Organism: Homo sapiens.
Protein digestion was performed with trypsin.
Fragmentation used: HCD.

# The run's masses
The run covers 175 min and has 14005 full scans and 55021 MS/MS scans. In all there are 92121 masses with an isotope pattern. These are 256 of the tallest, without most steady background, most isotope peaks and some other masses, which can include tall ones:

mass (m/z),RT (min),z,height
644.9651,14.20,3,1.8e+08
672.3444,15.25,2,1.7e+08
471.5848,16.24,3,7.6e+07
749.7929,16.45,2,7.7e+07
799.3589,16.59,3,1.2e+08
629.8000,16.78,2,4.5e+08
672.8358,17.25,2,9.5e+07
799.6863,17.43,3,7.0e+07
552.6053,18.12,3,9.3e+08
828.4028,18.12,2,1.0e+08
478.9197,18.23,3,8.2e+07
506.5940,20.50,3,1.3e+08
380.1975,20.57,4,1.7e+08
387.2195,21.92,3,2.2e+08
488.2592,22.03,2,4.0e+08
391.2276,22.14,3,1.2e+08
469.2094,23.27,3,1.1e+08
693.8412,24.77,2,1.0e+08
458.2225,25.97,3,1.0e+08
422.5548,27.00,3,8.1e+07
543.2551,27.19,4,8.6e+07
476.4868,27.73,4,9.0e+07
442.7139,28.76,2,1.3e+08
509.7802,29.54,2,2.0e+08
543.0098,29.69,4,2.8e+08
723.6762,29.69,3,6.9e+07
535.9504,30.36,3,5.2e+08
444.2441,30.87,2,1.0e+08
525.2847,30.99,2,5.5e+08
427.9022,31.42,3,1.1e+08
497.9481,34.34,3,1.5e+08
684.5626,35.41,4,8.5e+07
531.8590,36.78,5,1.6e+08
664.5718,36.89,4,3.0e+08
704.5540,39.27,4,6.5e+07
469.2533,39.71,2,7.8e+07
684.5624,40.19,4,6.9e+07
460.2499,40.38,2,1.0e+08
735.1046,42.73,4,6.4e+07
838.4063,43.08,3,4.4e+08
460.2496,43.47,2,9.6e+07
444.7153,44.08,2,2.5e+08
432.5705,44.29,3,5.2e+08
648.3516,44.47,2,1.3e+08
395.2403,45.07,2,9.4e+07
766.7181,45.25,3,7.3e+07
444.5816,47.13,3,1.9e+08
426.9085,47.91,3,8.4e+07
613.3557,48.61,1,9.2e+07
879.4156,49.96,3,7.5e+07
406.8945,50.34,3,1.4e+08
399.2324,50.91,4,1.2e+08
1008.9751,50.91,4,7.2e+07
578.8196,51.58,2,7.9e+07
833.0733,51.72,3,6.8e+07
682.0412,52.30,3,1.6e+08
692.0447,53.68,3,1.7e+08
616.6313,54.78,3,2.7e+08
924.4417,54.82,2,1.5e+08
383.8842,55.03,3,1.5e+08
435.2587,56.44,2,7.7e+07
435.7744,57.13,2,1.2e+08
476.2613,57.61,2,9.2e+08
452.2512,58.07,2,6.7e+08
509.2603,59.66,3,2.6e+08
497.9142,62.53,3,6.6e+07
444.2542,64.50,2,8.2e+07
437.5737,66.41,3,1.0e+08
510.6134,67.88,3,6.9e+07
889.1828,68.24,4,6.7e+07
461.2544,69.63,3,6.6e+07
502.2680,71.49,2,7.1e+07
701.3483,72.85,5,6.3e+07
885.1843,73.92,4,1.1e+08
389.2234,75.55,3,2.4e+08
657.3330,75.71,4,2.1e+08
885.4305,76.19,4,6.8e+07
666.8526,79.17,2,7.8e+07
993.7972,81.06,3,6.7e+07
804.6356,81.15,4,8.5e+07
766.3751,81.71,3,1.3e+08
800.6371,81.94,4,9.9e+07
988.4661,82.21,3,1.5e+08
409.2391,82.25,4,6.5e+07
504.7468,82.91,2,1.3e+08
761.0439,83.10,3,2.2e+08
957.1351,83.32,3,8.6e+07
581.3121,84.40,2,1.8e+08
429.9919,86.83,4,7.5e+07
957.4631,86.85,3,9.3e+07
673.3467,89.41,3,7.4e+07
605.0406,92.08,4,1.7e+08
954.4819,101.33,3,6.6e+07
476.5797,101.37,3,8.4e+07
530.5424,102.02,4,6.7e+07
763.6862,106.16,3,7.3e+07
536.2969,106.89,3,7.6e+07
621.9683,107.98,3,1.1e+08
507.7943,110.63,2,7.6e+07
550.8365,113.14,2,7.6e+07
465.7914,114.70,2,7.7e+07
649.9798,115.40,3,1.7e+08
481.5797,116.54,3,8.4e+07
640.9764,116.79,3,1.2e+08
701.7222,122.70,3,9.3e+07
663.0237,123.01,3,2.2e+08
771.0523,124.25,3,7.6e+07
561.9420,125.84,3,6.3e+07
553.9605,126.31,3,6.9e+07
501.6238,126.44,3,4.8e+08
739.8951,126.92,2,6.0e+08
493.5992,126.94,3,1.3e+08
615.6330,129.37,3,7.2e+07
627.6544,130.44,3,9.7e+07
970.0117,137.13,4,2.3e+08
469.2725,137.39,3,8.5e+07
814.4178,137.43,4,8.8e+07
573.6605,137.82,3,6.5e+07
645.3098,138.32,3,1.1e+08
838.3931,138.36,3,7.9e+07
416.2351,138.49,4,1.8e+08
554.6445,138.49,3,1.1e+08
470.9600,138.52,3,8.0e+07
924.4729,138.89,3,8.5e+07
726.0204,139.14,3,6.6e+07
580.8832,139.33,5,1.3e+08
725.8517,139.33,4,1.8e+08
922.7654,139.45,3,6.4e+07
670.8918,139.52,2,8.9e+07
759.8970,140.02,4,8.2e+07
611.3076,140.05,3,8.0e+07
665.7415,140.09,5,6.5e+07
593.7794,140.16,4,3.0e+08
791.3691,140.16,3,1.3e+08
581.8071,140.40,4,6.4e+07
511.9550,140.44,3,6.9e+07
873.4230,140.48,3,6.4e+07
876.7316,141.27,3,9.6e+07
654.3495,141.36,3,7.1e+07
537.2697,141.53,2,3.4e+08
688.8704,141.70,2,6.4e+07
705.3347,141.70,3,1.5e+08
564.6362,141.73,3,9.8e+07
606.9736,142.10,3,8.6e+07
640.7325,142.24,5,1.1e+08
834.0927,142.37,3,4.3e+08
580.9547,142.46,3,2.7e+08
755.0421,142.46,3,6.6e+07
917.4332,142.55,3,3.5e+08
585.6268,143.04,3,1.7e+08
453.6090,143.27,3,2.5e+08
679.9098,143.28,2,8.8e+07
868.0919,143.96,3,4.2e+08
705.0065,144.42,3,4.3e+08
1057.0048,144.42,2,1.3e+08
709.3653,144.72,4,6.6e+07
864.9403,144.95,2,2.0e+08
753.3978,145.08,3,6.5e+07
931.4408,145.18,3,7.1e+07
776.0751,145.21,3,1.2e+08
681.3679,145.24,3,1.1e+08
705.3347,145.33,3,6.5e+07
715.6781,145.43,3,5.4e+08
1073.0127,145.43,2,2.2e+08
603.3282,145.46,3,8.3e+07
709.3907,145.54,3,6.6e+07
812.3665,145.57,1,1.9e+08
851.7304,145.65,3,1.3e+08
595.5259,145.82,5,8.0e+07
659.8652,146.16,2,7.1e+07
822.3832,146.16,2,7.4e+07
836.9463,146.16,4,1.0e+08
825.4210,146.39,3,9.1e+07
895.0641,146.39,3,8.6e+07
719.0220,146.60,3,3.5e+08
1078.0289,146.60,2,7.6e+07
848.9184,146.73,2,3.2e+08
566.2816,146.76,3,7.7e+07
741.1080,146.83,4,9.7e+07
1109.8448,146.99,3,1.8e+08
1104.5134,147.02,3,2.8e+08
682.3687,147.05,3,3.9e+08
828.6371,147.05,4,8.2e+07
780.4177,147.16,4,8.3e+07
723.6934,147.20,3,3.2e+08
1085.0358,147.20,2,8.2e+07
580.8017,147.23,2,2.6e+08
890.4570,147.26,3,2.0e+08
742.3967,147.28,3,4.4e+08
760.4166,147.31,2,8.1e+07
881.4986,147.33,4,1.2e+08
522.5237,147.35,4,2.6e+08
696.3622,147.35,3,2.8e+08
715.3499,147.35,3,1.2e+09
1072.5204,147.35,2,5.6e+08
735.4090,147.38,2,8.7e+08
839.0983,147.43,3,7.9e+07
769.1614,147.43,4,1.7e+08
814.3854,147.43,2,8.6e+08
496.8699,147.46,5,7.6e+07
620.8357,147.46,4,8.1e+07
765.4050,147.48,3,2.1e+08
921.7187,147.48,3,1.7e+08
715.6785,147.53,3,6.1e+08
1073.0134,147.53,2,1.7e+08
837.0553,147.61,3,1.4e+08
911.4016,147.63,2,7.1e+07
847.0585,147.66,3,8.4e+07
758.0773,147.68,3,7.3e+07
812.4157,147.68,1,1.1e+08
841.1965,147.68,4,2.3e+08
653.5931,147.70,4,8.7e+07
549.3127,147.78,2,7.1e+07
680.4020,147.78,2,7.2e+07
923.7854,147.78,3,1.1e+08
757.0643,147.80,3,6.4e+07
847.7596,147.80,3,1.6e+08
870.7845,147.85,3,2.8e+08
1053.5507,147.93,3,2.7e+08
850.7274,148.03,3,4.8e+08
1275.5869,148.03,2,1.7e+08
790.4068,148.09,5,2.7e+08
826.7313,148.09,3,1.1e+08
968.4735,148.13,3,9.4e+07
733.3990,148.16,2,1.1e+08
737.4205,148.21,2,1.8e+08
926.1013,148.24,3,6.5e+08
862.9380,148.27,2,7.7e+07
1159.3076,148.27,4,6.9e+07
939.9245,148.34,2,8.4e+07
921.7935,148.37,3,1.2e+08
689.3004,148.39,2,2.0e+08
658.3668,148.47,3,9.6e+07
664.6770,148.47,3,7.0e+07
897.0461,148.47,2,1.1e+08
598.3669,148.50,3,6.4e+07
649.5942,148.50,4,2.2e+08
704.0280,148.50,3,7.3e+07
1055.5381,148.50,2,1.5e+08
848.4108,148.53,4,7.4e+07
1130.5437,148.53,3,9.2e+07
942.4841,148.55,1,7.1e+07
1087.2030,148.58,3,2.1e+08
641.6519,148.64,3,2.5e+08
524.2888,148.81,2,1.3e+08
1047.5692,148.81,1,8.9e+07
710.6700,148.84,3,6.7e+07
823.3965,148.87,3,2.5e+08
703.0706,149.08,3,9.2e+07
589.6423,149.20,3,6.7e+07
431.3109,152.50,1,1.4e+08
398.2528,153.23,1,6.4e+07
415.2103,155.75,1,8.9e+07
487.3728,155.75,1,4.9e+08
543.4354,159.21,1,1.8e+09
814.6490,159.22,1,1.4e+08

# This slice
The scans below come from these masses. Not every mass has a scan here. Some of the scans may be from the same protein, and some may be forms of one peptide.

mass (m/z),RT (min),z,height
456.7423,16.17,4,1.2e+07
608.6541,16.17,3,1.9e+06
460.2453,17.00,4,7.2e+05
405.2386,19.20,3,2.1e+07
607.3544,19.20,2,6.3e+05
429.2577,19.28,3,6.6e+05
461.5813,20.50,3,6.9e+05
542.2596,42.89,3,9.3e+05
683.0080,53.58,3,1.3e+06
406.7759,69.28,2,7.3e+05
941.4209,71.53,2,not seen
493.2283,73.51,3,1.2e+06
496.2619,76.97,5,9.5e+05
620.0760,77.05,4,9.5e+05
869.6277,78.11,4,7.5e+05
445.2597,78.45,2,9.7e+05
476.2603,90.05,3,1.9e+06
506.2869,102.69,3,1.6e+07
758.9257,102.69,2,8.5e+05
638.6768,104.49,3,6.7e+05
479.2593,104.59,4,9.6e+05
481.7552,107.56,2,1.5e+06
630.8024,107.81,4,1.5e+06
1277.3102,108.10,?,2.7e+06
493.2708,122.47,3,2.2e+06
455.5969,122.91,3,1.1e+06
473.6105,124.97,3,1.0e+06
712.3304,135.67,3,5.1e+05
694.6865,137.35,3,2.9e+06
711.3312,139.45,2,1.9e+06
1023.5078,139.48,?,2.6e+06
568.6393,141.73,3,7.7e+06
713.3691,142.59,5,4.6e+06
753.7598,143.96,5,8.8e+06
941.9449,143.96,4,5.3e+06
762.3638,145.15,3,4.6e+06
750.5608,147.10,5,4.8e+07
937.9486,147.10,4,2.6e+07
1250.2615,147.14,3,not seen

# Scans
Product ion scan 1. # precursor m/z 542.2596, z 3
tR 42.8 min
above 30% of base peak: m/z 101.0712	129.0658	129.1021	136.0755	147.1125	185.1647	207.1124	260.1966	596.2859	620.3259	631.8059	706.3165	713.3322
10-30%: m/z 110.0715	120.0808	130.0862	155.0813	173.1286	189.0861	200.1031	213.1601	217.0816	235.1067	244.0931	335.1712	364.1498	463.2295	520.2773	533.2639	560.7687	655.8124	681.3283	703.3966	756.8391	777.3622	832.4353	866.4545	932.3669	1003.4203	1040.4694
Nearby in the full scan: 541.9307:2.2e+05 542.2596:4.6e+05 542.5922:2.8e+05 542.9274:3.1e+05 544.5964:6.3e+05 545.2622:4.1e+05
Sequences that fit:
1. AGAYAAC[Carbamidomethyl]QEAKEDIK 99%
Source protein: E3 ubiquitin-protein ligase UBR1 (UBR1, Q8IWV7)
Fragment annotation:
mz,ion
136.0755,Y immonium
260.1966,y2
631.8059,y11++
129.1021,y1-H2O
147.1125,y1
129.0658,b2
207.1124,int(AY-CO)
713.3322,y12++
596.2859,y10++
101.0712,a2
235.1067,int(AY)
560.7687,y9++
200.1031,b3
130.0862,y1-NH3
703.3966,y6
777.3622,y14++
832.4353,y7

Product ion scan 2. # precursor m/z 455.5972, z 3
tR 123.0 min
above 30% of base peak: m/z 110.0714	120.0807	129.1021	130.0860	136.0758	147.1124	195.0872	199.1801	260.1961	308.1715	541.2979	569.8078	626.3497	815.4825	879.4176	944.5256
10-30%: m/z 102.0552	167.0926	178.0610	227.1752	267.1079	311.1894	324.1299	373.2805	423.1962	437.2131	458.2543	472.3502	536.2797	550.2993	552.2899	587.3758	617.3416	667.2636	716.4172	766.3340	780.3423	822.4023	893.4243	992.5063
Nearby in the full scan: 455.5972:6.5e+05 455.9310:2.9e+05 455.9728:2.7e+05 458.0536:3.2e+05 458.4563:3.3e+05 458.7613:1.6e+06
Sequences that fit:
1. LLGHEVEDVIIK 99%
Source protein: Regulator of nonsense transcripts 1 (UPF1, Q92900)
Fragment annotation:
mz,ion
199.1801,a2
147.1124,y1
195.0872,int(GH)
569.8078,y10++
626.3497,y11++
260.1961,y2
129.1021,y1-H2O
110.0714,H immonium
541.2979,y9++
130.0860,y1-NH3
944.5256,y8
815.4825,y7
308.1715,int(LGH)
324.1299,int(GHE)
716.4172,y6
472.3502,y4
992.5063,b9
437.2131,int(LGHE)
227.1752,b2
373.2805,y3
587.3758,y5
167.0926,int(GH-CO)
102.0552,E immonium
550.2993,b5
617.3416,y11-H2O++
267.1079,int(HE)
423.1962,int(GHEV)

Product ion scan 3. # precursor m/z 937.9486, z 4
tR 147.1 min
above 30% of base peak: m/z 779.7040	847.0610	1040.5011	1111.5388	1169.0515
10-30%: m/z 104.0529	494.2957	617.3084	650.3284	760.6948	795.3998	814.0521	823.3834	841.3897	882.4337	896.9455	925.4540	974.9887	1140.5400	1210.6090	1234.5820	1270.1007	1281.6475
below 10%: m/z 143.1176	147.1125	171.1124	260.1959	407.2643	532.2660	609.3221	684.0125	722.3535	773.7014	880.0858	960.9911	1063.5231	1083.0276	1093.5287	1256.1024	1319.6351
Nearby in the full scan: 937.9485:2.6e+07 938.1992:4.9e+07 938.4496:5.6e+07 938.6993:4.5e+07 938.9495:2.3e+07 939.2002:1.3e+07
Sequences that fit:
1. ADRAGVLAGHDNRVSC[Carbamidomethyl]LGVTDDGMAVATGSWDSFLK 99%
Source protein: Guanine nucleotide-binding protein G(I)/G(S)/G(T) subunit beta-1 (GNB1, P62873)
Fragment annotation:
mz,ion
779.7040,b23+++
1111.5388,y10
1040.5011,y9
1169.0515,b23++
847.0610,b25+++
1270.1007,b25++
974.9887,b19++
823.3834,b24+++
1210.6090,y11
760.6948,b22+++
104.0529,M immonium
1281.6475,y12
882.4337,y7
1234.5820,b24++
617.3084,b18+++
494.2957,y4
925.4540,b18++
1140.5400,b22++
795.3998,y6
896.9455,b17++
650.3284,b19+++
1093.5287,y31+++
722.3535,b21+++
609.3221,y5
171.1124,int(LG)
1083.0276,b21++
143.1176,int(LG-CO)
1063.5231,b11
684.0125,b20+++
147.1125,y1
880.0858,b26+++
532.2660,b11++
260.1959,y2
1319.6351,b26++
407.2643,y3

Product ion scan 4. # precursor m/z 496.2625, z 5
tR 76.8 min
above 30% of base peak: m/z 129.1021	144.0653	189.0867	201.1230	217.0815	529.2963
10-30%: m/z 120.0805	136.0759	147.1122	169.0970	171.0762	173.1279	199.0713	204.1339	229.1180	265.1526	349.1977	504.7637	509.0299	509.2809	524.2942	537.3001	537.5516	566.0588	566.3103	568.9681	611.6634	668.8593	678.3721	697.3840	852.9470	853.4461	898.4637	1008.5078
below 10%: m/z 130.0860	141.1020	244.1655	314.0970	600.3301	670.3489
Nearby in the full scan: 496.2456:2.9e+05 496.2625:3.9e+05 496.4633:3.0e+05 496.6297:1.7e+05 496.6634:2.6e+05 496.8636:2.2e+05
Sequences that fit:
1. DTDISIKPEGVREPDKPAPVEGK 90%
Source protein: Reticulon-1 (RTN1, Q16799)
Fragment annotation:
mz,ion
129.1021,y1-H2O
189.0867,a2
201.1230,int(IS)
529.2963,y5
217.0815,b2
678.3721,y19+++
568.9681,y16+++
853.4461,y16++ iso1
204.1339,y2
852.9470,y16++
229.1180,int(DI)
349.1977,y7++
173.1279,int(IS-CO)
147.1122,y1
199.0713,b2-H2O
697.3840,y7
611.6634,y17+++
169.0970,int(PA)
265.1526,y5++
141.1020,int(PA-CO)
130.0860,y1-NH3
314.0970,b3-H2O
600.3301,y6

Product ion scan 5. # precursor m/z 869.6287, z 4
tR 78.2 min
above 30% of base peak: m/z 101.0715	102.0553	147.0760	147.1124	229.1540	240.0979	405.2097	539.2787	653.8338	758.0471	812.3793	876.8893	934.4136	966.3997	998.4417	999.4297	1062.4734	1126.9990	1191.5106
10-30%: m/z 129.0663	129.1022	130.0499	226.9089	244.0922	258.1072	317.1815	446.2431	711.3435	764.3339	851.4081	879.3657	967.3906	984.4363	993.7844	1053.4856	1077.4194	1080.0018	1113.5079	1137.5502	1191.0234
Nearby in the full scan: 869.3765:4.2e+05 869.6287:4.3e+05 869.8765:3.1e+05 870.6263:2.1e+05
Sequences that fit:
1. RRSTGVSFWTQDSDENEQEQQSDTEEGSNK at M+1 98%
Source protein: Protein phosphatase 1 regulatory subunit 12A (PPP1R12A, O14974)
Fragment annotation:
mz,ion
1062.4734,b18++
998.4417,b17++
966.3997,y9
1126.9990,b19++
812.3793,b14++
539.2787,b9++
102.0553,E immonium
240.0979,int(EQ-H2O)
876.8893,b15++
101.0715,Q immonium
405.2097,y4
147.1124,y1
653.8338,b11++
879.3657,y8
1077.4194,y10-NH3
446.2431,b8++
711.3435,b12++
1191.0234,b20++
764.3339,y7
129.1022,y1-H2O
258.1072,int(EQ)
244.0922,int(QD)

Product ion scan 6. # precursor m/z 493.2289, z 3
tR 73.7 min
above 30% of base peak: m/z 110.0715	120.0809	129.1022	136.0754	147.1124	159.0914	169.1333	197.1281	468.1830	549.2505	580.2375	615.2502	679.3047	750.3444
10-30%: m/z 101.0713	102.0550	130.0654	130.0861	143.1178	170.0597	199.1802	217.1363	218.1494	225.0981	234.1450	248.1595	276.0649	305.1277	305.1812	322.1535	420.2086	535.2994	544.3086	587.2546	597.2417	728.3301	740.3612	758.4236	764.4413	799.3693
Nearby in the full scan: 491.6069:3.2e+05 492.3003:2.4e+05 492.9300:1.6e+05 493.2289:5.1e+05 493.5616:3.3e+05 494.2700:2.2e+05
Sequences that fit:
1. SHDGAFLAVC[Carbamidomethyl]DASK 99%
Source protein: WD repeat-containing protein 1 (WDR1, O75083)
Fragment annotation:
mz,ion
129.1022,y1-H2O
580.2375,y5
615.2502,b6
120.0809,F immonium
147.1124,y1
750.3444,y7
679.3047,y6
468.1830,b5
110.0715,H immonium
728.3301,b7
130.0861,y1-NH3
420.2086,y4
587.2546,b11++
225.0981,b2
276.0649,int(C[Carbamidomethyl]D)
597.2417,b6-H2O
305.1812,y3
799.3693,b8
234.1450,y2

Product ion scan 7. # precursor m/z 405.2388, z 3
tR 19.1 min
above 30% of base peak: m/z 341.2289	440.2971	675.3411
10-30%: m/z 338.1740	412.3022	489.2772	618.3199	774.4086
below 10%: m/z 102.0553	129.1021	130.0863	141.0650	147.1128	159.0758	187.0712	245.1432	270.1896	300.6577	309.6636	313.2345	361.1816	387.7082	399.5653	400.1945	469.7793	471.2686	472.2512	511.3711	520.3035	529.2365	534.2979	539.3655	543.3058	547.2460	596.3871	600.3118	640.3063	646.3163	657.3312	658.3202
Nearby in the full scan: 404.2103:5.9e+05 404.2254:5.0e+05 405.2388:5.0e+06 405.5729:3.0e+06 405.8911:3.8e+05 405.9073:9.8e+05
Sequences that fit:
1. RIAVVGEGREK 99%
Source protein: WD repeat-containing protein 1 (WDR1, O75083)
Fragment annotation:
mz,ion
440.2971,b4
675.3411,y6
341.2289,b3
412.3022,a4
489.2772,y4
338.1740,y6++
774.4086,y7
618.3199,y5
539.3655,b5
596.3871,b6
387.7082,y7++
511.3711,a5
657.3312,y6-H2O
102.0553,E immonium
658.3202,y6-NH3
129.1021,y1-H2O
300.6577,y5-H2O++
245.1432,y4++
313.2345,a3
147.1128,y1
270.1896,b2
187.0712,int(GE)
130.0863,y1-NH3
534.2979,b10++
159.0758,int(GE-CO)
400.1945,int(GEGR)
471.2686,y4-H2O
600.3118,y5-H2O
309.6636,y5++
469.7793,b9++
472.2512,y4-NH3
399.5653,precursor-NH3+++

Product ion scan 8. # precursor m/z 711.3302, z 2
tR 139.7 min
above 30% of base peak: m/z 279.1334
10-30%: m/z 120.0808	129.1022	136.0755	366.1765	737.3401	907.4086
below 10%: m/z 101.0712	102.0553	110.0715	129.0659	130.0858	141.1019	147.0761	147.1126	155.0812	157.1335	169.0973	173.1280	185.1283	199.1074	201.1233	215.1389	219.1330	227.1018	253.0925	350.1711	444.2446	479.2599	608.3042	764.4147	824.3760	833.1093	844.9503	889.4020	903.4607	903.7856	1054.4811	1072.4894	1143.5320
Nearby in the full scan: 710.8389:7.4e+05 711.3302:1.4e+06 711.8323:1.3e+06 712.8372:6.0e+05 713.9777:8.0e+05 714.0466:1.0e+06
Sequences that fit:
1. DHLLEESTFAPY 99%
Source protein: Reticulon-1 (RTN1, Q16799)
Fragment annotation:
mz,ion
279.1334,y2
120.0808,F immonium
366.1765,b3
737.3401,b6
136.0755,Y immonium
907.4086,b8-H2O
110.0715,H immonium
1143.5320,b10
102.0553,E immonium
479.2599,b4
1054.4811,b9-H2O
253.0925,b2
608.3042,b5
350.1711,y3
824.3760,b7
1072.4894,b9
169.0973,int(AP)
141.1019,int(AP-CO)

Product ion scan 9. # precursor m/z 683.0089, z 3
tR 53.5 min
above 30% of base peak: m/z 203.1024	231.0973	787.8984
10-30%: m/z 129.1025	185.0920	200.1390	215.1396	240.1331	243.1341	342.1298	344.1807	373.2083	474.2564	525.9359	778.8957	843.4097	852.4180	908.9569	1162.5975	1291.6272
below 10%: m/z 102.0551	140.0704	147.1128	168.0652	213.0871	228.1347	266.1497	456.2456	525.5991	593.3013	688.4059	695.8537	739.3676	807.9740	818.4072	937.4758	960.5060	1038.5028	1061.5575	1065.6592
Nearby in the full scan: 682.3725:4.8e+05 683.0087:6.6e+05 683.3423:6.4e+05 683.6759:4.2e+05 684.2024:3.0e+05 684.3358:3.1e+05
Sequences that fit:
1. TEIEPSVETTTQEKTPEK 99%
Source protein: Reticulon-1 (RTN1, Q16799)
Fragment annotation:
mz,ion
787.8984,y14++
231.0973,b2
203.1024,a2
373.2083,y3
843.4097,y15-H2O++
185.0920,int(PS)
243.1341,int(EI)
344.1807,b3
852.4180,y15++
1291.6272,y11
1162.5975,y10
129.1025,y1-H2O
908.9569,y16++
474.2564,y4
778.8957,y14-H2O++
215.1396,int(EI-CO)
739.3676,y13++
147.1128,y1
1061.5575,y9
102.0551,E immonium
456.2456,y4-H2O
695.8537,y12++
960.5060,y8
213.0871,b2-H2O

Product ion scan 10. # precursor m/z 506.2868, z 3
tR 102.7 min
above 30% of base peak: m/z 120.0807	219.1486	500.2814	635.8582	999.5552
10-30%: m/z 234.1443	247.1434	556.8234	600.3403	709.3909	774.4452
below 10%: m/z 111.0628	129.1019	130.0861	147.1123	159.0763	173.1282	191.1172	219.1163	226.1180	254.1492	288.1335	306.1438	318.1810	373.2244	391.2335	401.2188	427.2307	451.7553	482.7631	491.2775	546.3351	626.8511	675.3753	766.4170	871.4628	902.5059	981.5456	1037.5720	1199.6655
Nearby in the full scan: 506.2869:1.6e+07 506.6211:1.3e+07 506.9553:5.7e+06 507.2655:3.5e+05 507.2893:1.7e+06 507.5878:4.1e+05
Sequences that fit:
1. VFASLPQVERGVSK 99%
Source protein: WD repeat-containing protein 1 (WDR1, O75083)
Fragment annotation:
mz,ion
500.2814,y9++
120.0807,F immonium
219.1486,a2
999.5552,y9
635.8582,y12++
247.1434,b2
600.3403,y11++
709.3909,y13++
556.8234,y10++
234.1443,y2
774.4452,y7
306.1438,int(FAS)
226.1180,int(PQ)
288.1335,int(FAS-H2O)
902.5059,y8
675.3753,y6
147.1123,y1
491.2775,y9-H2O++
129.1019,y1-H2O
626.8511,y12-H2O++
546.3351,y5
159.0763,int(AS)
318.1810,b3
451.7553,y8++
130.0861,y1-NH3
981.5456,y9-H2O
1199.6655,y11

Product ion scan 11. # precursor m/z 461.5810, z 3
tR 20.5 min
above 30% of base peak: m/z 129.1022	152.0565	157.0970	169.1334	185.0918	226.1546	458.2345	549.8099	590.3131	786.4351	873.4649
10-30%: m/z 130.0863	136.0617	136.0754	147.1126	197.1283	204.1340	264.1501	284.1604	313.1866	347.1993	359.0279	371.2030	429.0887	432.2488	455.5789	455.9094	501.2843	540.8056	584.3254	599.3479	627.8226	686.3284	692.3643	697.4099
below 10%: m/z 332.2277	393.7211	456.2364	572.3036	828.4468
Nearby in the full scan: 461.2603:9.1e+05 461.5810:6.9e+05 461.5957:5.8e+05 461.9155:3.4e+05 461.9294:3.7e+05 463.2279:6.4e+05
Sequences that fit:
1. RVDSPMLSRHGK 99%
Source protein: Serine/threonine-protein kinase BRSK1 (BRSK1, Q8TDC3)
Fragment annotation:
mz,ion
129.1022,y1-H2O
458.2345,b4
697.4099,y6
584.3254,y5
686.3284,b6
147.1126,y1
204.1340,y2
371.2030,b3
455.9094,precursor-NH3+++
130.0863,y1-NH3
455.5789,precursor-H2O+++
828.4468,y7
Another precursor seems to contribute: SPVPKSPVEEKGK (3+, m/z 461.26): b2 185.0918, b3 284.1604, y3 332.2277, y5 590.3131, y7 786.4351, y8 873.4649

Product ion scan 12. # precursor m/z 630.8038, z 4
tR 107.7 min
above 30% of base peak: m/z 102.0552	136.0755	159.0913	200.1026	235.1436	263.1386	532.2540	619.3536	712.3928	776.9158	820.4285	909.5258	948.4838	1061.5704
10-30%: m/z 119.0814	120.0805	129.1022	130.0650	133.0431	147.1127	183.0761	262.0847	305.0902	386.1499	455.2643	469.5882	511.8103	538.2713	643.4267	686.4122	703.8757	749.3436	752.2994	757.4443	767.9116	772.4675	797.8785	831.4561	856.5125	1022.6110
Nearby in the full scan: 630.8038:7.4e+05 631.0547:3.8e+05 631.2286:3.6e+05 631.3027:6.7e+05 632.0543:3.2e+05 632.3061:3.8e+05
Sequences that fit:
1. VYTC[Carbamidomethyl]NNESEWSQIHENIIRK 99%
Source protein: Dedicator of cytokinesis protein 3 (DOCK3, Q8IZD9)
Fragment annotation:
mz,ion
712.3928,y11++
820.4285,y13++
619.3536,y10++
235.1436,a2
136.0755,Y immonium
159.0913,W immonium
909.5258,y7
102.0552,E immonium
776.9158,y12++
263.1386,b2
767.9116,y12-H2O++
772.4675,y6
129.1022,y1-H2O
703.8757,y11-NH3++
455.2643,y7++
1022.6110,y8
147.1127,y1
643.4267,y5
133.0431,C(cam) immonium
752.2994,b6
262.0847,int(TC[Carbamidomethyl])
511.8103,y8++

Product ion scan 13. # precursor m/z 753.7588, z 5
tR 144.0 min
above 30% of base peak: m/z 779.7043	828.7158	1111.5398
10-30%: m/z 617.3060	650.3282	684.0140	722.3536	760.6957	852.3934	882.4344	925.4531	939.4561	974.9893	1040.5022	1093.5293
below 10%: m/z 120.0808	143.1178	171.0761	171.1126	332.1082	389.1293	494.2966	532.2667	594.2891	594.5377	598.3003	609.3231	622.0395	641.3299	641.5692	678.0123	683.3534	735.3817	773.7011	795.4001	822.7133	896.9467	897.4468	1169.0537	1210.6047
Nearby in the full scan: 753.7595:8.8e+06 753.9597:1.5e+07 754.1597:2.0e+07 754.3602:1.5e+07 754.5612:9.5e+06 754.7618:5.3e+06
Against scan 3, the neutral mass is about 15.99 Da heavier. Shared peaks include scan 3's b23+++, y4, y5, y6, y7, y9, y10 and y11. Moved by the same mass, divided by the ion's charge: scan 3's b24+++ to 828.7158, b25+++ to 852.3934.
Sequences that fit:
1. ADRAGVLAGHDNRVSC[Carbamidomethyl]LGVTDDGM[Oxidation]AVATGSWDSFLK 90%
Source protein: Guanine nucleotide-binding protein G(I)/G(S)/G(T) subunit beta-1 (GNB1, P62873)
Fragment annotation:
mz,ion
779.7043,b23+++
1111.5398,y10
828.7158,b24+++
939.4561,y8
1040.5022,y9
650.3282,b19+++
617.3060,b18+++
974.9893,b19++
684.0140,b20+++
852.3934,b25+++
760.6957,b22+++
925.4531,b18++
1093.5293,y10-H2O
722.3536,b21+++
882.4344,y7
494.2966,y4
1169.0537,b23++
795.4001,y6
897.4468,b17++ iso1
143.1178,int(LG-CO)
641.3299,y12++
609.3231,y5
1210.6047,y11
896.9467,b17++
389.1293,int(TDDG)
120.0808,F immonium
598.3003,b17+++
532.2667,b11++
171.1126,int(LG)
332.1082,int(TDD)

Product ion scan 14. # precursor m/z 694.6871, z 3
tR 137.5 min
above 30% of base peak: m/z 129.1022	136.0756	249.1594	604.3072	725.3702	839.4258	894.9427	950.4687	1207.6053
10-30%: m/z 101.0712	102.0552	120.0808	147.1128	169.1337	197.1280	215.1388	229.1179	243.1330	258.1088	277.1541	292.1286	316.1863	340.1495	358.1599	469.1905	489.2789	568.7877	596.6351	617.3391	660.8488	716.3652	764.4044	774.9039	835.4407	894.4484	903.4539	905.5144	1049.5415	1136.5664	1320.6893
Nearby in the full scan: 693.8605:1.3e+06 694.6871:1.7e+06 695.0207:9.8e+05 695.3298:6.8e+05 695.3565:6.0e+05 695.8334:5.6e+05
Sequences that fit:
1. LYQEVEIASVDAFQGREK 99%
Source protein: Regulator of nonsense transcripts 1 (UPF1, Q92900)
Fragment annotation:
mz,ion
136.0756,Y immonium
249.1594,a2
129.1022,y1-H2O
894.9427,b16-H2O++
839.4258,y15++
1207.6053,y11
725.3702,y13++
950.4687,y8
604.3072,y11++
1136.5664,y10
774.9039,y14++
660.8488,y12++
835.4407,y7
101.0712,Q immonium
277.1541,b2
120.0808,F immonium
358.1599,int(EVE)
229.1179,int(EV)
903.4539,y16++
147.1128,y1
258.1088,int(QE)
568.7877,y10++
894.4484,y16-H2O++
489.2789,y4
764.4044,y6
340.1495,int(EVE-H2O)
1049.5415,y9
292.1286,int(YQ)
617.3391,y5
243.1330,int(EI)
102.0552,E immonium
716.3652,y13-H2O++
215.1388,int(EI-CO)
1320.6893,y12

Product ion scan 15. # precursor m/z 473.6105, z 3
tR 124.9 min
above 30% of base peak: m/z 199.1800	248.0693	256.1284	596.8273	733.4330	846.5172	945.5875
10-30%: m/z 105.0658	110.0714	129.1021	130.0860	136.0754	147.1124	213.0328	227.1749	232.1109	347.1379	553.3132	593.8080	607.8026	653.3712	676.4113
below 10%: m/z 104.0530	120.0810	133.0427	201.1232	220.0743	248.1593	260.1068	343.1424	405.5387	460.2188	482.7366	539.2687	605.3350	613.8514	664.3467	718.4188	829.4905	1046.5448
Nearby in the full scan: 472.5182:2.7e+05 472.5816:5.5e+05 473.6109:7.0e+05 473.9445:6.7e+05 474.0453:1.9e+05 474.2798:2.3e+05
Sequences that fit:
1. LLSC[Carbamidomethyl]VLGPRLYK 99%
Source protein: Phosphatidylserine lipase ABHD16A (ABHD16A, O95870)
Fragment annotation:
mz,ion
199.1800,a2
846.5172,y7
596.8273,y10++
733.4330,y6
248.0693,int(SC[Carbamidomethyl])
945.5875,y8
347.1379,int(SC[Carbamidomethyl]V)
129.1021,y1-H2O
147.1124,y1
653.3712,y11++
227.1749,b2
130.0860,y1-NH3
676.4113,y5
136.0754,Y immonium
232.1109,int(C[Carbamidomethyl]V-CO)
553.3132,y9++
220.0743,int(SC[Carbamidomethyl]-CO)
460.2188,int(LSC[Carbamidomethyl]V)
260.1068,int(C[Carbamidomethyl]V)
201.1232,int(LS)
133.0427,C(cam) immonium
829.4905,y7-NH3

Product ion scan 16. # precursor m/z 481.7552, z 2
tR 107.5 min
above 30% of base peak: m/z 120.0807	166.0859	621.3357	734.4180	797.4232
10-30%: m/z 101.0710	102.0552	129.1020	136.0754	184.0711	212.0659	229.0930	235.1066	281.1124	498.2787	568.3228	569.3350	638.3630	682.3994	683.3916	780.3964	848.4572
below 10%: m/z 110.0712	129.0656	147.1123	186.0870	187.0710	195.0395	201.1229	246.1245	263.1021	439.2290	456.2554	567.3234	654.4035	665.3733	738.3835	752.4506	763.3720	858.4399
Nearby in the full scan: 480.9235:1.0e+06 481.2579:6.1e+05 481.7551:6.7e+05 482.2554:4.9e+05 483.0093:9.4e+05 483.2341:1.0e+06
Sequences that fit:
1. NNIRIADF 99%
Source protein: Serine/threonine-protein kinase BRSK1 (BRSK1, Q8TDC3) (or a close relative)
Fragment annotation:
mz,ion
120.0807,F immonium
166.0859,y1
734.4180,y6
621.3357,y5
797.4232,b7
281.1124,y2
229.0930,b2
780.3964,b7-NH3
682.3994,b6
212.0659,b2-NH3
498.2787,b4
848.4572,y7
654.4035,a6
187.0710,int(AD)
665.3733,b6-NH3
263.1021,y2-H2O
456.2554,int(RIAD)

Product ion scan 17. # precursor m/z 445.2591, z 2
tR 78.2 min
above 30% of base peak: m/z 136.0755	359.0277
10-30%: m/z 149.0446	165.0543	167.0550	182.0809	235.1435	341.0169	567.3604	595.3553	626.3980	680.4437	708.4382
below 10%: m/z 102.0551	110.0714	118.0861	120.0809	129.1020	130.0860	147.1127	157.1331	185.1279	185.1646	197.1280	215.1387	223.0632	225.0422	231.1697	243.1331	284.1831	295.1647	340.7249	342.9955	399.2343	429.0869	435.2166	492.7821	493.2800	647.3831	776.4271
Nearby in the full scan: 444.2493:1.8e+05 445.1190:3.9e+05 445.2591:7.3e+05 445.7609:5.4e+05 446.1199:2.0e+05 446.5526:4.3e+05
Sequences that fit:
1. LERPVIY 98%
Source protein: Amine oxidase [flavin-containing] B (MAOB, P27338)
Fragment annotation:
mz,ion
136.0755,Y immonium
595.3553,b5
182.0809,y1
680.4437,a6
708.4382,b6
567.3604,a5
243.1331,b2
399.2343,b3
215.1387,a2
776.4271,y6
647.3831,y5
102.0551,E immonium
295.1647,y2

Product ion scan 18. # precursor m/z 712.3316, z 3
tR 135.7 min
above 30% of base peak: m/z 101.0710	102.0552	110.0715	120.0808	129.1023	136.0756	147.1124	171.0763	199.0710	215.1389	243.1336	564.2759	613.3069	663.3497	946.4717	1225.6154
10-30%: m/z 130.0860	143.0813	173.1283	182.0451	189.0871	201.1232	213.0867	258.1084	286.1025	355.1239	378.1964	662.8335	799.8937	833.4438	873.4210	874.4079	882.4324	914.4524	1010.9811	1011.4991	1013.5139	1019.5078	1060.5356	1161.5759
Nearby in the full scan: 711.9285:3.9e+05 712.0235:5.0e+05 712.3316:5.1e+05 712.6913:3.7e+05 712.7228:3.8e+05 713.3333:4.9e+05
Sequences that fit:
1. ESSSEQYVPDVFYKDVDK 90%
Source protein: Nuclear protein localization protein 4 homolog (NPLOC4, Q8TAT6)
Fragment annotation:
mz,ion
613.3069,y10++
129.1023,y1-H2O
1225.6154,y10
136.0756,Y immonium
120.0808,F immonium
147.1124,y1
102.0552,a1
199.0710,b2-H2O
101.0710,Q immonium
1013.5139,y8
286.1025,b3-H2O
189.0871,a2
130.0860,y1-NH3
662.8335,y11++
914.4524,y7
799.8937,y13-NH3++

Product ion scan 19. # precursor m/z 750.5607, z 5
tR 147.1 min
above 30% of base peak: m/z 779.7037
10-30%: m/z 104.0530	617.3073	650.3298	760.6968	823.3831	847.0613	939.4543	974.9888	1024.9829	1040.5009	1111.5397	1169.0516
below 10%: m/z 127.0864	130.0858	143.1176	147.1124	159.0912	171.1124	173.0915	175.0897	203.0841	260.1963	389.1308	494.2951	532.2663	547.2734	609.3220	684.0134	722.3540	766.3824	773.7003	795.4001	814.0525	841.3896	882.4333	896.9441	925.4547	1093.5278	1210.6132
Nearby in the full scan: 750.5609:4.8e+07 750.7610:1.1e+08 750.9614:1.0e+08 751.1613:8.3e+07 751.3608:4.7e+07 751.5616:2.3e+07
Same neutral mass as scan 3, in a different charge state and at about the same time. Shared peaks include scan 3's y4, y5, y6, y7, y9, y10, y11 and y31+++.
Sequences that fit:
1. ADRAGVLAGHDNRVSC[Carbamidomethyl]LGVTDDGMAVATGSWDSFLK 99%
Source protein: Guanine nucleotide-binding protein G(I)/G(S)/G(T) subunit beta-1 (GNB1, P62873)
Fragment annotation:
mz,ion
779.7037,b23+++
104.0530,M immonium
939.4543,y8
1111.5397,y10
1040.5009,y9
1169.0516,b23++
847.0613,b25+++
823.3831,b24+++
650.3298,b19+++
974.9888,b19++
760.6968,b22+++
617.3073,b18+++
882.4333,y7
925.4547,b18++
175.0897,int(MA-CO)
722.3540,b21+++
494.2951,y4
1093.5278,y31+++
684.0134,b20+++
795.4001,y6
147.1124,y1
896.9441,b17++
389.1308,int(TDDG)
1210.6132,y11
143.1176,int(LG-CO)
547.2734,y10-H2O++
171.1124,int(LG)
609.3220,y5
203.0841,int(MA)
532.2663,b11++
159.0912,W immonium
130.0858,y1-NH3
260.1963,y2
173.0915,int(AT)

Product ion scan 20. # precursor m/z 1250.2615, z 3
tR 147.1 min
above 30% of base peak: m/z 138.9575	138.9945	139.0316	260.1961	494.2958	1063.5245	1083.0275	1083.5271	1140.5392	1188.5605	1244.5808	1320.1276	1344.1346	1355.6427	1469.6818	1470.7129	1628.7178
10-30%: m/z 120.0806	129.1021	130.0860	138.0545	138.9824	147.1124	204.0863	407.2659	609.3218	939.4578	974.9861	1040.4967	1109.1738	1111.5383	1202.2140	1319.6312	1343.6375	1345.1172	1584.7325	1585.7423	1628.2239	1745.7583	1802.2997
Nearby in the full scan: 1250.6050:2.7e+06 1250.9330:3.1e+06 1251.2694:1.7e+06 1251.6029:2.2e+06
The same neutral mass as scan 3, in a different charge state and at about the same time. Shared peaks include that scan's b26++, y1, y2, y3, y4, y5, y9 and y10.
Sequences that fit:
1. ADRAGVLAGHDNRVSC[Carbamidomethyl]LGVTDDGMAVATGSWDSFLK 90%
Source protein: Guanine nucleotide-binding protein G(I)/G(S)/G(T) subunit beta-1 (GNB1, P62873)
Fragment annotation:
mz,ion
1140.5392,b22++
1083.5271,b21++ iso1
1244.5808,precursor-NH3+++
1063.5245,b11
494.2958,y4
1344.1346,y25++ iso1
1083.0275,b21++
1320.1276,b26++ iso1
260.1961,y2
147.1124,y1
1111.5383,y10
1343.6375,y25++
129.1021,y1-H2O
1319.6312,b26++
1585.7423,y15 iso1
1584.7325,y15
120.0806,F immonium
939.4578,y8
1040.4967,y9
609.3218,y5
130.0860,y1-NH3
974.9861,b19++
407.2659,y3

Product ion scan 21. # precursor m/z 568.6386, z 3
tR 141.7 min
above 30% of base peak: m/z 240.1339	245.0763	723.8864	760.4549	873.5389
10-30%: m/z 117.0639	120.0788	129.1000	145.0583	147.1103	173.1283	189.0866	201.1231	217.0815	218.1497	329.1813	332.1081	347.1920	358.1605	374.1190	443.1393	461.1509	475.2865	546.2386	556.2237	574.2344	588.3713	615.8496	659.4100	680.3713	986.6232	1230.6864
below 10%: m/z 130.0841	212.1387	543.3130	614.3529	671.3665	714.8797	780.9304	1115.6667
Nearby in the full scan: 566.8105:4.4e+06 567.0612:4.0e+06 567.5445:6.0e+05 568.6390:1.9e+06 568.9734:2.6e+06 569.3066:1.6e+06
Sequences that fit:
1. GSISEDELITAIKEAK 99%
Source protein: Reticulon-1 (RTN1, Q16799)
Fragment annotation:
mz,ion
760.4549,y7
723.8864,y13++
873.5389,y8
240.1339,b3-H2O
245.0763,int(ED)
461.1509,int(SEDE)
218.1497,y2
659.4100,y6
217.0815,int(SE)
475.2865,y4
332.1081,int(SED)
986.6232,y9
358.1605,int(DEL)
615.8496,y11++
189.0866,int(SE-CO)
680.3713,y12++
201.1231,y2-NH3
588.3713,y5
1230.6864,y11
145.0583,b2
117.0639,a2
147.1103,y1
347.1920,y3
374.1190,int(EDE)
329.1813,y3-H2O
671.3665,y12-H2O++
1115.6667,y10
714.8797,y13-H2O++
130.0841,y1-NH3

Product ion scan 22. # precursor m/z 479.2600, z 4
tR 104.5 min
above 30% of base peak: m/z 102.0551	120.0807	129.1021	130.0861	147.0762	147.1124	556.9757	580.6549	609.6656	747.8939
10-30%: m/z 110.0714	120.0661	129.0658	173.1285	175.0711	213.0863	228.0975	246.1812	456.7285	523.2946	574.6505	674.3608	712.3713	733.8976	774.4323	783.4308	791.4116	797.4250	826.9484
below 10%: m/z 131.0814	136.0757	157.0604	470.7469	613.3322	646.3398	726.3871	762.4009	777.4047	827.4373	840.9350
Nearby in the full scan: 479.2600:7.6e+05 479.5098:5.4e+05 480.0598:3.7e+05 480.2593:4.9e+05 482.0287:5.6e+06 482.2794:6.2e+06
Sequences that fit:
1. SSATVSRNLNRFSTFVK 90%
Fragment annotation:
mz,ion
129.1021,y1-H2O
580.6549,y15+++
147.1124,y1
147.0762,a2
120.0807,F immonium
130.0861,y1-NH3
556.9757,y14+++
609.6656,y16+++
175.0711,b2
246.1812,y2
228.0975,b3-H2O
523.2946,y13+++
157.0604,b2-H2O
613.3322,y10++
726.3871,y12-NH3++

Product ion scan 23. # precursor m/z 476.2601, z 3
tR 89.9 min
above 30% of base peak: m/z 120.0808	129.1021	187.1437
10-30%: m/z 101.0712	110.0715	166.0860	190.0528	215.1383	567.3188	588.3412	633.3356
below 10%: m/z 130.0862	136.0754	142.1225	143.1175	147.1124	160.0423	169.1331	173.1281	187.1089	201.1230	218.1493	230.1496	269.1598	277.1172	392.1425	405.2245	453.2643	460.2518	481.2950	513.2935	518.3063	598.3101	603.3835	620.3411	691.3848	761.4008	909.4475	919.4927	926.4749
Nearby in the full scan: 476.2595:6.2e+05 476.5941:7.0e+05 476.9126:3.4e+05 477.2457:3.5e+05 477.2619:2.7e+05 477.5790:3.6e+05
Sequences that fit:
1. TIGTKPVAHIDQF 85%
Source protein: T-complex protein 1 subunit delta (CCT4, P50991)
Fragment annotation:
mz,ion
187.1437,a2
120.0808,F immonium
166.0860,y1
633.3356,int(PVAHID)
110.0715,H immonium
215.1383,b2
101.0712,Q immonium
567.3188,b11++
909.4475,y8-NH3
518.3063,int(PVAHI)
405.2245,int(PVAH)
453.2643,b9++
926.4749,y8
598.3101,y11-NH3++
392.1425,y3-NH3
277.1172,y2-NH3
230.1496,int(TK)

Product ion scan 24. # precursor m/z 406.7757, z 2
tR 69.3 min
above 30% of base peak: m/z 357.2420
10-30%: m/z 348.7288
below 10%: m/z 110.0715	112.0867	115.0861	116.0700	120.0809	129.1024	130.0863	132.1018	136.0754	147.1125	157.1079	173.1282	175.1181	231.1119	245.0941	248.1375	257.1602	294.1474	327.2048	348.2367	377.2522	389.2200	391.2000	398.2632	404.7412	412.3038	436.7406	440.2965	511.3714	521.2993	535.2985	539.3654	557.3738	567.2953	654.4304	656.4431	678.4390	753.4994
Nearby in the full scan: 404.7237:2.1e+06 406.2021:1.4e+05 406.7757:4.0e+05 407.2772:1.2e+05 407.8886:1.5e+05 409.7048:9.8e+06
Sequences that fit:
1. RGLLVRV 90%
Source protein: Amine oxidase [flavin-containing] B (MAOB, P27338)
Fragment annotation:
mz,ion
398.2632,precursor-NH3++
539.3654,b5
440.2965,b4
656.4431,y6
348.2367,b6++
257.1602,y2-NH3
511.3714,a5
112.0867,R-NH3 immonium
678.4390,b6-NH3
412.3038,a4

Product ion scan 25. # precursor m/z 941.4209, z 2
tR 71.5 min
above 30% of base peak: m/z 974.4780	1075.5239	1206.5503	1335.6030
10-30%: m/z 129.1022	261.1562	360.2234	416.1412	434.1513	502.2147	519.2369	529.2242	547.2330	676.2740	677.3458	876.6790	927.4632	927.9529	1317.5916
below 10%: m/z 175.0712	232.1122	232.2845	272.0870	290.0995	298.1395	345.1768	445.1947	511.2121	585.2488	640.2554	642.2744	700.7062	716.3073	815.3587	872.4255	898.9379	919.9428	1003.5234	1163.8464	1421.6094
Sequences that fit:
1. SSDSGIEMTPAESTEVNK 99%
Source protein: Reticulon-1 (RTN1, Q16799)
Fragment annotation:
mz,ion
974.4780,y9
1335.6030,y12
1075.5239,y10
1206.5503,y11
434.1513,b5
129.1022,y1-H2O
547.2330,b6
677.3458,y6
416.1412,b5-H2O
519.2369,a6
261.1562,y2
676.2740,b7
1317.5916,y12-H2O
529.2242,b6-H2O
360.2234,y3
272.0870,b3-H2O
298.1395,int(PAE)
290.0995,b3
175.0712,b2

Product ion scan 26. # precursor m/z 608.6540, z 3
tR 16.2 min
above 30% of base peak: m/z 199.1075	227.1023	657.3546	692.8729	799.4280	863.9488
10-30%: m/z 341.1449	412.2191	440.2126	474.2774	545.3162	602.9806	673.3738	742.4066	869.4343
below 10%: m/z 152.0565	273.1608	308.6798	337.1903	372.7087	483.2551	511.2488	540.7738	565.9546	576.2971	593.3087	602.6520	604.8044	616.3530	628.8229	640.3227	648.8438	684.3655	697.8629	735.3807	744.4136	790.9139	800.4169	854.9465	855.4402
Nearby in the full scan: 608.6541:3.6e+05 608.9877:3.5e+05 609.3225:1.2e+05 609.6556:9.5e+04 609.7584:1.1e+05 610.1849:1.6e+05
Sequences that fit:
1. PENVAPRSGATAGAAGGRGK 99%
Source protein: T-complex protein 1 subunit delta (CCT4, P50991)
Fragment annotation:
mz,ion
799.4280,y18++
692.8729,y16++
863.9488,y19++
657.3546,y15++
199.1075,a2
227.1023,b2
742.4066,y17++
341.1449,b3
673.3738,y8
545.3162,y6
474.2774,y5
602.9806,precursor-NH3+++
412.2191,a4
440.2126,b4
602.6520,precursor-H2O+++
604.8044,b13++
790.9139,y18-NH3++
337.1903,y8++
855.4402,y19-NH3++
640.3227,b14++
540.7738,b11++
744.4136,y9
273.1608,y6++
616.3530,y7
576.2971,b12++
511.2488,b5
483.2551,a5
372.7087,y9++
854.9465,y19-H2O++
308.6798,y7++
684.3655,y16-NH3++
648.8438,y15-NH3++

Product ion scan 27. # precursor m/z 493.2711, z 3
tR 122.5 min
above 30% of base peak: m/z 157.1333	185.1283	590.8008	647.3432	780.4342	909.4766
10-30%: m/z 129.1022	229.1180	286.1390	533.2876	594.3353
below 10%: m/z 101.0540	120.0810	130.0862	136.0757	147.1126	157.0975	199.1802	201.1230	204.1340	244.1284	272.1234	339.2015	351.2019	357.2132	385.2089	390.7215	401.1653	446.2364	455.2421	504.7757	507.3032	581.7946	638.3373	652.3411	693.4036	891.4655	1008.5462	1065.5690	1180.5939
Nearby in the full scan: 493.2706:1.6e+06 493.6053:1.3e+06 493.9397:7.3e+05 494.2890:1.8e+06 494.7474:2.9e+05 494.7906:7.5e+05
Sequences that fit:
1. AIIDGVESVSRFGK 99%
Source protein: Receptor-type tyrosine-protein phosphatase zeta (PTPRZ1, P23471)
Fragment annotation:
mz,ion
157.1333,a2
909.4766,y8
647.3432,y12++
590.8008,y11++
185.1283,b2
780.4342,y7
533.2876,y10++
286.1390,int(IDG)
594.3353,y5
129.1022,y1-H2O
229.1180,int(ID)
693.4036,y6
272.1234,int(DGV)
455.2421,y8++
1065.5690,y10
1180.5939,y11
446.2364,y8-H2O++
201.1230,int(ID-CO)
157.0975,int(GV)
638.3373,y12-H2O++
891.4655,y8-H2O
147.1126,y1
120.0810,F immonium
581.7946,y11-H2O++
204.1340,y2
401.1653,int(DGVE)
351.2019,y3
507.3032,y4
385.2089,int(IDGV)
504.7757,y9++
1008.5462,y9
130.0862,y1-NH3
390.7215,y7++

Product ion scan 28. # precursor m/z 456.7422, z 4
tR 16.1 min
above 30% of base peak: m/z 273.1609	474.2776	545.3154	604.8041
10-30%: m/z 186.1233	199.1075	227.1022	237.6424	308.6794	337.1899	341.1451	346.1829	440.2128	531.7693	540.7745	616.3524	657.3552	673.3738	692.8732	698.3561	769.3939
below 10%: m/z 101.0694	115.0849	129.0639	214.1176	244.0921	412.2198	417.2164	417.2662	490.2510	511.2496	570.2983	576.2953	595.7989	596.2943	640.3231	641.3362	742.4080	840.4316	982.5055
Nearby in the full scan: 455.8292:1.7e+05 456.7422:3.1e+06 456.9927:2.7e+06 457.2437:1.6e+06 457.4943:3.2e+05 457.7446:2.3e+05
The same neutral mass as scan 26, in a different charge state and at about the same time. Recurring here: that scan's y6++, y7, y7++, y8, y8++, y15++, y16++ and y17++.
Sequences that fit:
1. PENVAPRSGATAGAAGGRGK 99%
Source protein: T-complex protein 1 subunit delta (CCT4, P50991)
Fragment annotation:
mz,ion
474.2776,y5
545.3154,y6
273.1609,y6++
604.8041,b13++
540.7745,b11++
227.1022,b2
673.3738,y8
199.1075,a2
531.7693,b11-H2O++
692.8732,y16++
341.1451,b3
308.6794,y7++
337.1899,y8++
657.3552,y15++
616.3524,y7
440.2128,b4
237.6424,y5++
186.1233,y2-H2O
490.2510,b10++
576.2953,b12++
596.2943,b13-NH3++
412.2198,a4
511.2496,b5
570.2983,int(PRSGAT)
742.4080,y17++
640.3231,b14++
214.1176,int(NV)
244.0921,int(EN)
417.2164,b8-H2O++
595.7989,b13-H2O++

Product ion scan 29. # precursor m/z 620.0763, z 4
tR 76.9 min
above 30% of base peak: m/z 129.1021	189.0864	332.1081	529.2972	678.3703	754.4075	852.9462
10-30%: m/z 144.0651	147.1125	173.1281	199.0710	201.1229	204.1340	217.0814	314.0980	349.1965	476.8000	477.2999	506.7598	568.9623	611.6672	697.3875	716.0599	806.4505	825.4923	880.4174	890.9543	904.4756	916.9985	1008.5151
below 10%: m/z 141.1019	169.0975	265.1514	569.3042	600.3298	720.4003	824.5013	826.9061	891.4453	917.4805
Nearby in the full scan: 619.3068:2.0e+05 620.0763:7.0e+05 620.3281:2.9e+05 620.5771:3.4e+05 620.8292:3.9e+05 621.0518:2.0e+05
Same neutral mass as scan 4, at another charge and at about the same time. Shared peaks include scan 4's y5++, y6, y7, y7++, y16++, y16+++, y17+++ and y19+++.
Sequences that fit:
1. DTDISIKPEGVREPDKPAPVEGK 99%
Source protein: Reticulon-1 (RTN1, Q16799)
Fragment annotation:
mz,ion
129.1021,y1-H2O
852.9462,y16++
754.4075,y21+++
678.3703,y19+++
332.1081,b3
529.2972,y5
189.0864,a2
314.0980,b3-H2O
349.1965,y7++
217.0814,b2
204.1340,y2
697.3875,y7
611.6672,y17+++
199.0710,b2-H2O
716.0599,y20+++
201.1229,int(IS)
147.1125,y1
890.9543,b16++
568.9623,y16+++
173.1281,int(IS-CO)
916.9985,y17++
600.3298,y6
826.9061,b15++
265.1514,y5++
169.0975,int(PA)
141.1019,int(PA-CO)

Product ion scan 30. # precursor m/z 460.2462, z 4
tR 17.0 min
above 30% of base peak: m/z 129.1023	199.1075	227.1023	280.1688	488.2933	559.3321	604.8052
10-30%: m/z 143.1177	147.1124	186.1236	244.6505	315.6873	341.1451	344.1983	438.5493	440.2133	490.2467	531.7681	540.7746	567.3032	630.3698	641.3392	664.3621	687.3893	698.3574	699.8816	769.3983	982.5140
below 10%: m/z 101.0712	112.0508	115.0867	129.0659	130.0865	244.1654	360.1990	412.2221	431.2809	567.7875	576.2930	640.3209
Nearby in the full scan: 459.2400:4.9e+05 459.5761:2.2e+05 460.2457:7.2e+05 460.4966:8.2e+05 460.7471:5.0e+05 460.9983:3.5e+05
Against scan 26, the neutral mass is about 14.02 Da heavier. Recurring here: scan 26's b2, b3, b4, b11++, b12++, b13++ and b14++. Shifted by that mass, divided by the ion's charge: scan 26's y5 to 488.2933, y6 to 559.3321, y6++ to 280.1688, y7 to 630.3698, y7++ to 315.6873.
Sequences that fit:
1. PENVAPRSGATAGAAGGR[Methyl]GK 85%
Source protein: T-complex protein 1 subunit delta (CCT4, P50991)
Fragment annotation:
mz,ion
488.2933,y5
559.3321,y6
129.1023,y1-H2O
280.1688,y6++
199.1075,a2
604.8052,b13++
227.1023,b2
540.7746,b11++
531.7681,b11-H2O++
687.3893,y8
699.8816,y16++
341.1451,b3
244.6505,y5++
344.1983,y8++
315.6873,y7++
630.3698,y7
186.1236,y2-H2O
440.2133,b4
664.3621,y15++
490.2467,b10++
147.1124,y1
129.0659,int(GA)
576.2930,b12++
101.0712,int(GA-CO)
130.0865,y1-NH3
640.3209,b14++

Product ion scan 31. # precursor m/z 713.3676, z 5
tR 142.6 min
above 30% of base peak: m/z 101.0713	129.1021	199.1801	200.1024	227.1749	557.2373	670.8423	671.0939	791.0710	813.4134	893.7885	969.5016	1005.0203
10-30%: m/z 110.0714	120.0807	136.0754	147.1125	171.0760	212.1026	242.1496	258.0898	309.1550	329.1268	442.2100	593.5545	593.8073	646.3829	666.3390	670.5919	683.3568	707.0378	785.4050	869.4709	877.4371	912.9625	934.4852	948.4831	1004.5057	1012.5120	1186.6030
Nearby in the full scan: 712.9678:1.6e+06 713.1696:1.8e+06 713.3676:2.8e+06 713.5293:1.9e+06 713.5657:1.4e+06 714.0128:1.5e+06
Sequences that fit:
1. LLVPC[Carbamidomethyl]ALDPPNPN[Deamidated]C[Carbamidomethyl]YVC[Carbamidomethyl]ASKPEVTVRLNVHK at M+1 30%
2. LLVPC[Carbamidomethyl]ALDPPNPNC[Carbamidomethyl]YVC[Carbamidomethyl]ASKPEVTVRLNVHK at M+2 20%
3. LLVPC[Carbamidomethyl]ALDPPN[Deamidated]PNC[Carbamidomethyl]YVC[Carbamidomethyl]ASKPEVTVRLNVHK at M+1 5%
Source protein: SUMO-activating enzyme subunit 2 (UBA2, Q9UBT2), if the peptide is right
Fragment annotation for the first candidate:
mz,ion
557.2373,int(PC[Carbamidomethyl]ALD)
227.1749,b2
129.1021,y1-H2O
199.1801,a2
309.1550,int(PPN)
646.3829,y11++
147.1125,y1
869.4709,y15++
136.0754,Y immonium
442.2100,int(PC[Carbamidomethyl]AL)
110.0714,H immonium
329.1268,int(PC[Carbamidomethyl]A)
1186.6030,y20++

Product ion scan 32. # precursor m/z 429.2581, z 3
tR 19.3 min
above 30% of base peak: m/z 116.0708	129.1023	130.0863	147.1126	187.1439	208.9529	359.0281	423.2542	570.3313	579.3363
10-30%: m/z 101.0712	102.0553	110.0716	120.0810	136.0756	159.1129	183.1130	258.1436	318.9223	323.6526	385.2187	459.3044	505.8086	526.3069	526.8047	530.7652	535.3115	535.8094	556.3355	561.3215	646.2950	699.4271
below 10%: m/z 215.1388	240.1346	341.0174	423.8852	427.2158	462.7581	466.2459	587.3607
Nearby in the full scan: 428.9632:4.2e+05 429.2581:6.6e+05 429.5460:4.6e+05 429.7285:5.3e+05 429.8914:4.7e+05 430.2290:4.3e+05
Sequences that fit:
1. TIEAGIGKNPRK at M+2 30%
2. LTRRVTLDPSK 10%
Source protein: Rho GTPase-activating protein 5 (ARHGAP5, Q13017), if the peptide is right
Fragment annotation for the first candidate:
mz,ion
129.1023,y1-H2O
187.1439,a2
130.0863,y1-NH3
147.1126,y1
535.8094,y10++ iso1
535.3115,y10++
102.0553,E immonium
526.8047,y10-NH3++
699.4271,y6
526.3069,y10-H2O++
215.1388,b2

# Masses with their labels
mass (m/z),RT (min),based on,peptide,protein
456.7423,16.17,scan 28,PENVAPRSGATAGAAGGRGK,CCT4
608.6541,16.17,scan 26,PENVAPRSGATAGAAGGRGK,CCT4
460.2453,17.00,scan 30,PENVAPRSGATAGAAGGR[Methyl]GK,CCT4
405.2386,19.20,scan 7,RIAVVGEGREK,WDR1
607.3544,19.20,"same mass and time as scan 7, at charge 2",RIAVVGEGREK,WDR1
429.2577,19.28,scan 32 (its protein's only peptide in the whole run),TIEAGIGKNPRK at M+2 (only a guess),"ARHGAP5, if the peptide is right (rests on one peptide)"
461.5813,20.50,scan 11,RVDSPMLSRHGK,BRSK1
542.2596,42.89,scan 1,AGAYAAC[Carbamidomethyl]QEAKEDIK,UBR1
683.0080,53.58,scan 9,TEIEPSVETTTQEKTPEK,RTN1
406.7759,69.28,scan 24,RGLLVRV,MAOB
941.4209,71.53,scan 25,SSDSGIEMTPAESTEVNK,RTN1
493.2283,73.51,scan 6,SHDGAFLAVC[Carbamidomethyl]DASK,WDR1
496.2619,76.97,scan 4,DTDISIKPEGVREPDKPAPVEGK,RTN1
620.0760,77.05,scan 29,DTDISIKPEGVREPDKPAPVEGK,RTN1
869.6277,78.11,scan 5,RRSTGVSFWTQDSDENEQEQQSDTEEGSNK at M+1,PPP1R12A
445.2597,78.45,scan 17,LERPVIY,MAOB
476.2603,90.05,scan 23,TIGTKPVAHIDQF,CCT4
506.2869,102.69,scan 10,VFASLPQVERGVSK,WDR1
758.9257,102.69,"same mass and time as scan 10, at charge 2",VFASLPQVERGVSK,WDR1
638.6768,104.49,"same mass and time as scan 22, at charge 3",SSATVSRNLNRFSTFVK,-
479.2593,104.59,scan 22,SSATVSRNLNRFSTFVK,-
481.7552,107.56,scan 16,NNIRIADF,BRSK1 (or a close relative)
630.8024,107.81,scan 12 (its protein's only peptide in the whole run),VYTC[Carbamidomethyl]NNESEWSQIHENIIRK,DOCK3 (rests on one peptide)
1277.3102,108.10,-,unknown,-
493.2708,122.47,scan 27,AIIDGVESVSRFGK,PTPRZ1
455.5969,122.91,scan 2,LLGHEVEDVIIK,UPF1
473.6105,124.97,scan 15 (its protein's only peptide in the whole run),LLSC[Carbamidomethyl]VLGPRLYK,ABHD16A (rests on one peptide)
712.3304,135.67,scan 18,ESSSEQYVPDVFYKDVDK,NPLOC4
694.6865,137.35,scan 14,LYQEVEIASVDAFQGREK,UPF1
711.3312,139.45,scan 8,DHLLEESTFAPY,RTN1
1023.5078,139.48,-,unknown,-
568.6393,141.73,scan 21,GSISEDELITAIKEAK,RTN1
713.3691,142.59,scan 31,LLVPC[Carbamidomethyl]ALDPPNPN[Deamidated]C[Carbamidomethyl]YVC[Carbamidomethyl]ASKPEVTVRLNVHK at M+1 (only a guess),"UBA2, if the peptide is right"
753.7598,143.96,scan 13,ADRAGVLAGHDNRVSC[Carbamidomethyl]LGVTDDGM[Oxidation]AVATGSWDSFLK,GNB1
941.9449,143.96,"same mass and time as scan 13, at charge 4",ADRAGVLAGHDNRVSC[Carbamidomethyl]LGVTDDGM[Oxidation]AVATGSWDSFLK,GNB1
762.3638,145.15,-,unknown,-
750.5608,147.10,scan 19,ADRAGVLAGHDNRVSC[Carbamidomethyl]LGVTDDGMAVATGSWDSFLK,GNB1
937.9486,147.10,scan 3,ADRAGVLAGHDNRVSC[Carbamidomethyl]LGVTDDGMAVATGSWDSFLK,GNB1
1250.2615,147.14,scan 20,ADRAGVLAGHDNRVSC[Carbamidomethyl]LGVTDDGMAVATGSWDSFLK,GNB1

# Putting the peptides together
- Scans 2 and 14: 2 peptides of Regulator of nonsense transcripts 1 (UPF1, Q92900). These scans cover residues 456-467 and 828-845 of its 1129 residues.
- Scans 4, 8, 9, 21, 25 and 29: 5 peptides of Reticulon-1 (RTN1, Q16799). These scans cover residues 163-180, 226-248, 252-263, 286-303 and 349-364 of its 776 residues.
- Scans 6, 7 and 10: 3 peptides of WD repeat-containing protein 1 (WDR1, O75083). These scans cover residues 8-21, 116-126 and 498-511 of its 606 residues.
- Scans 11 and 16: 2 peptides of Serine/threonine-protein kinase BRSK1 (BRSK1, Q8TDC3). These scans cover residues 168-175 and 381-392 of its 778 residues. 1 of the peptides could also come from a close relative.
- Scans 17 and 24: 2 peptides of Amine oxidase [flavin-containing] B (MAOB, P27338). These scans cover residues 231-237 and 514-520 of its 520 residues.
- Scans 23, 26, 28 and 30: 2 peptides of T-complex protein 1 subunit delta (CCT4, P50991). These scans cover residues 2-21 and 339-351 of its 539 residues.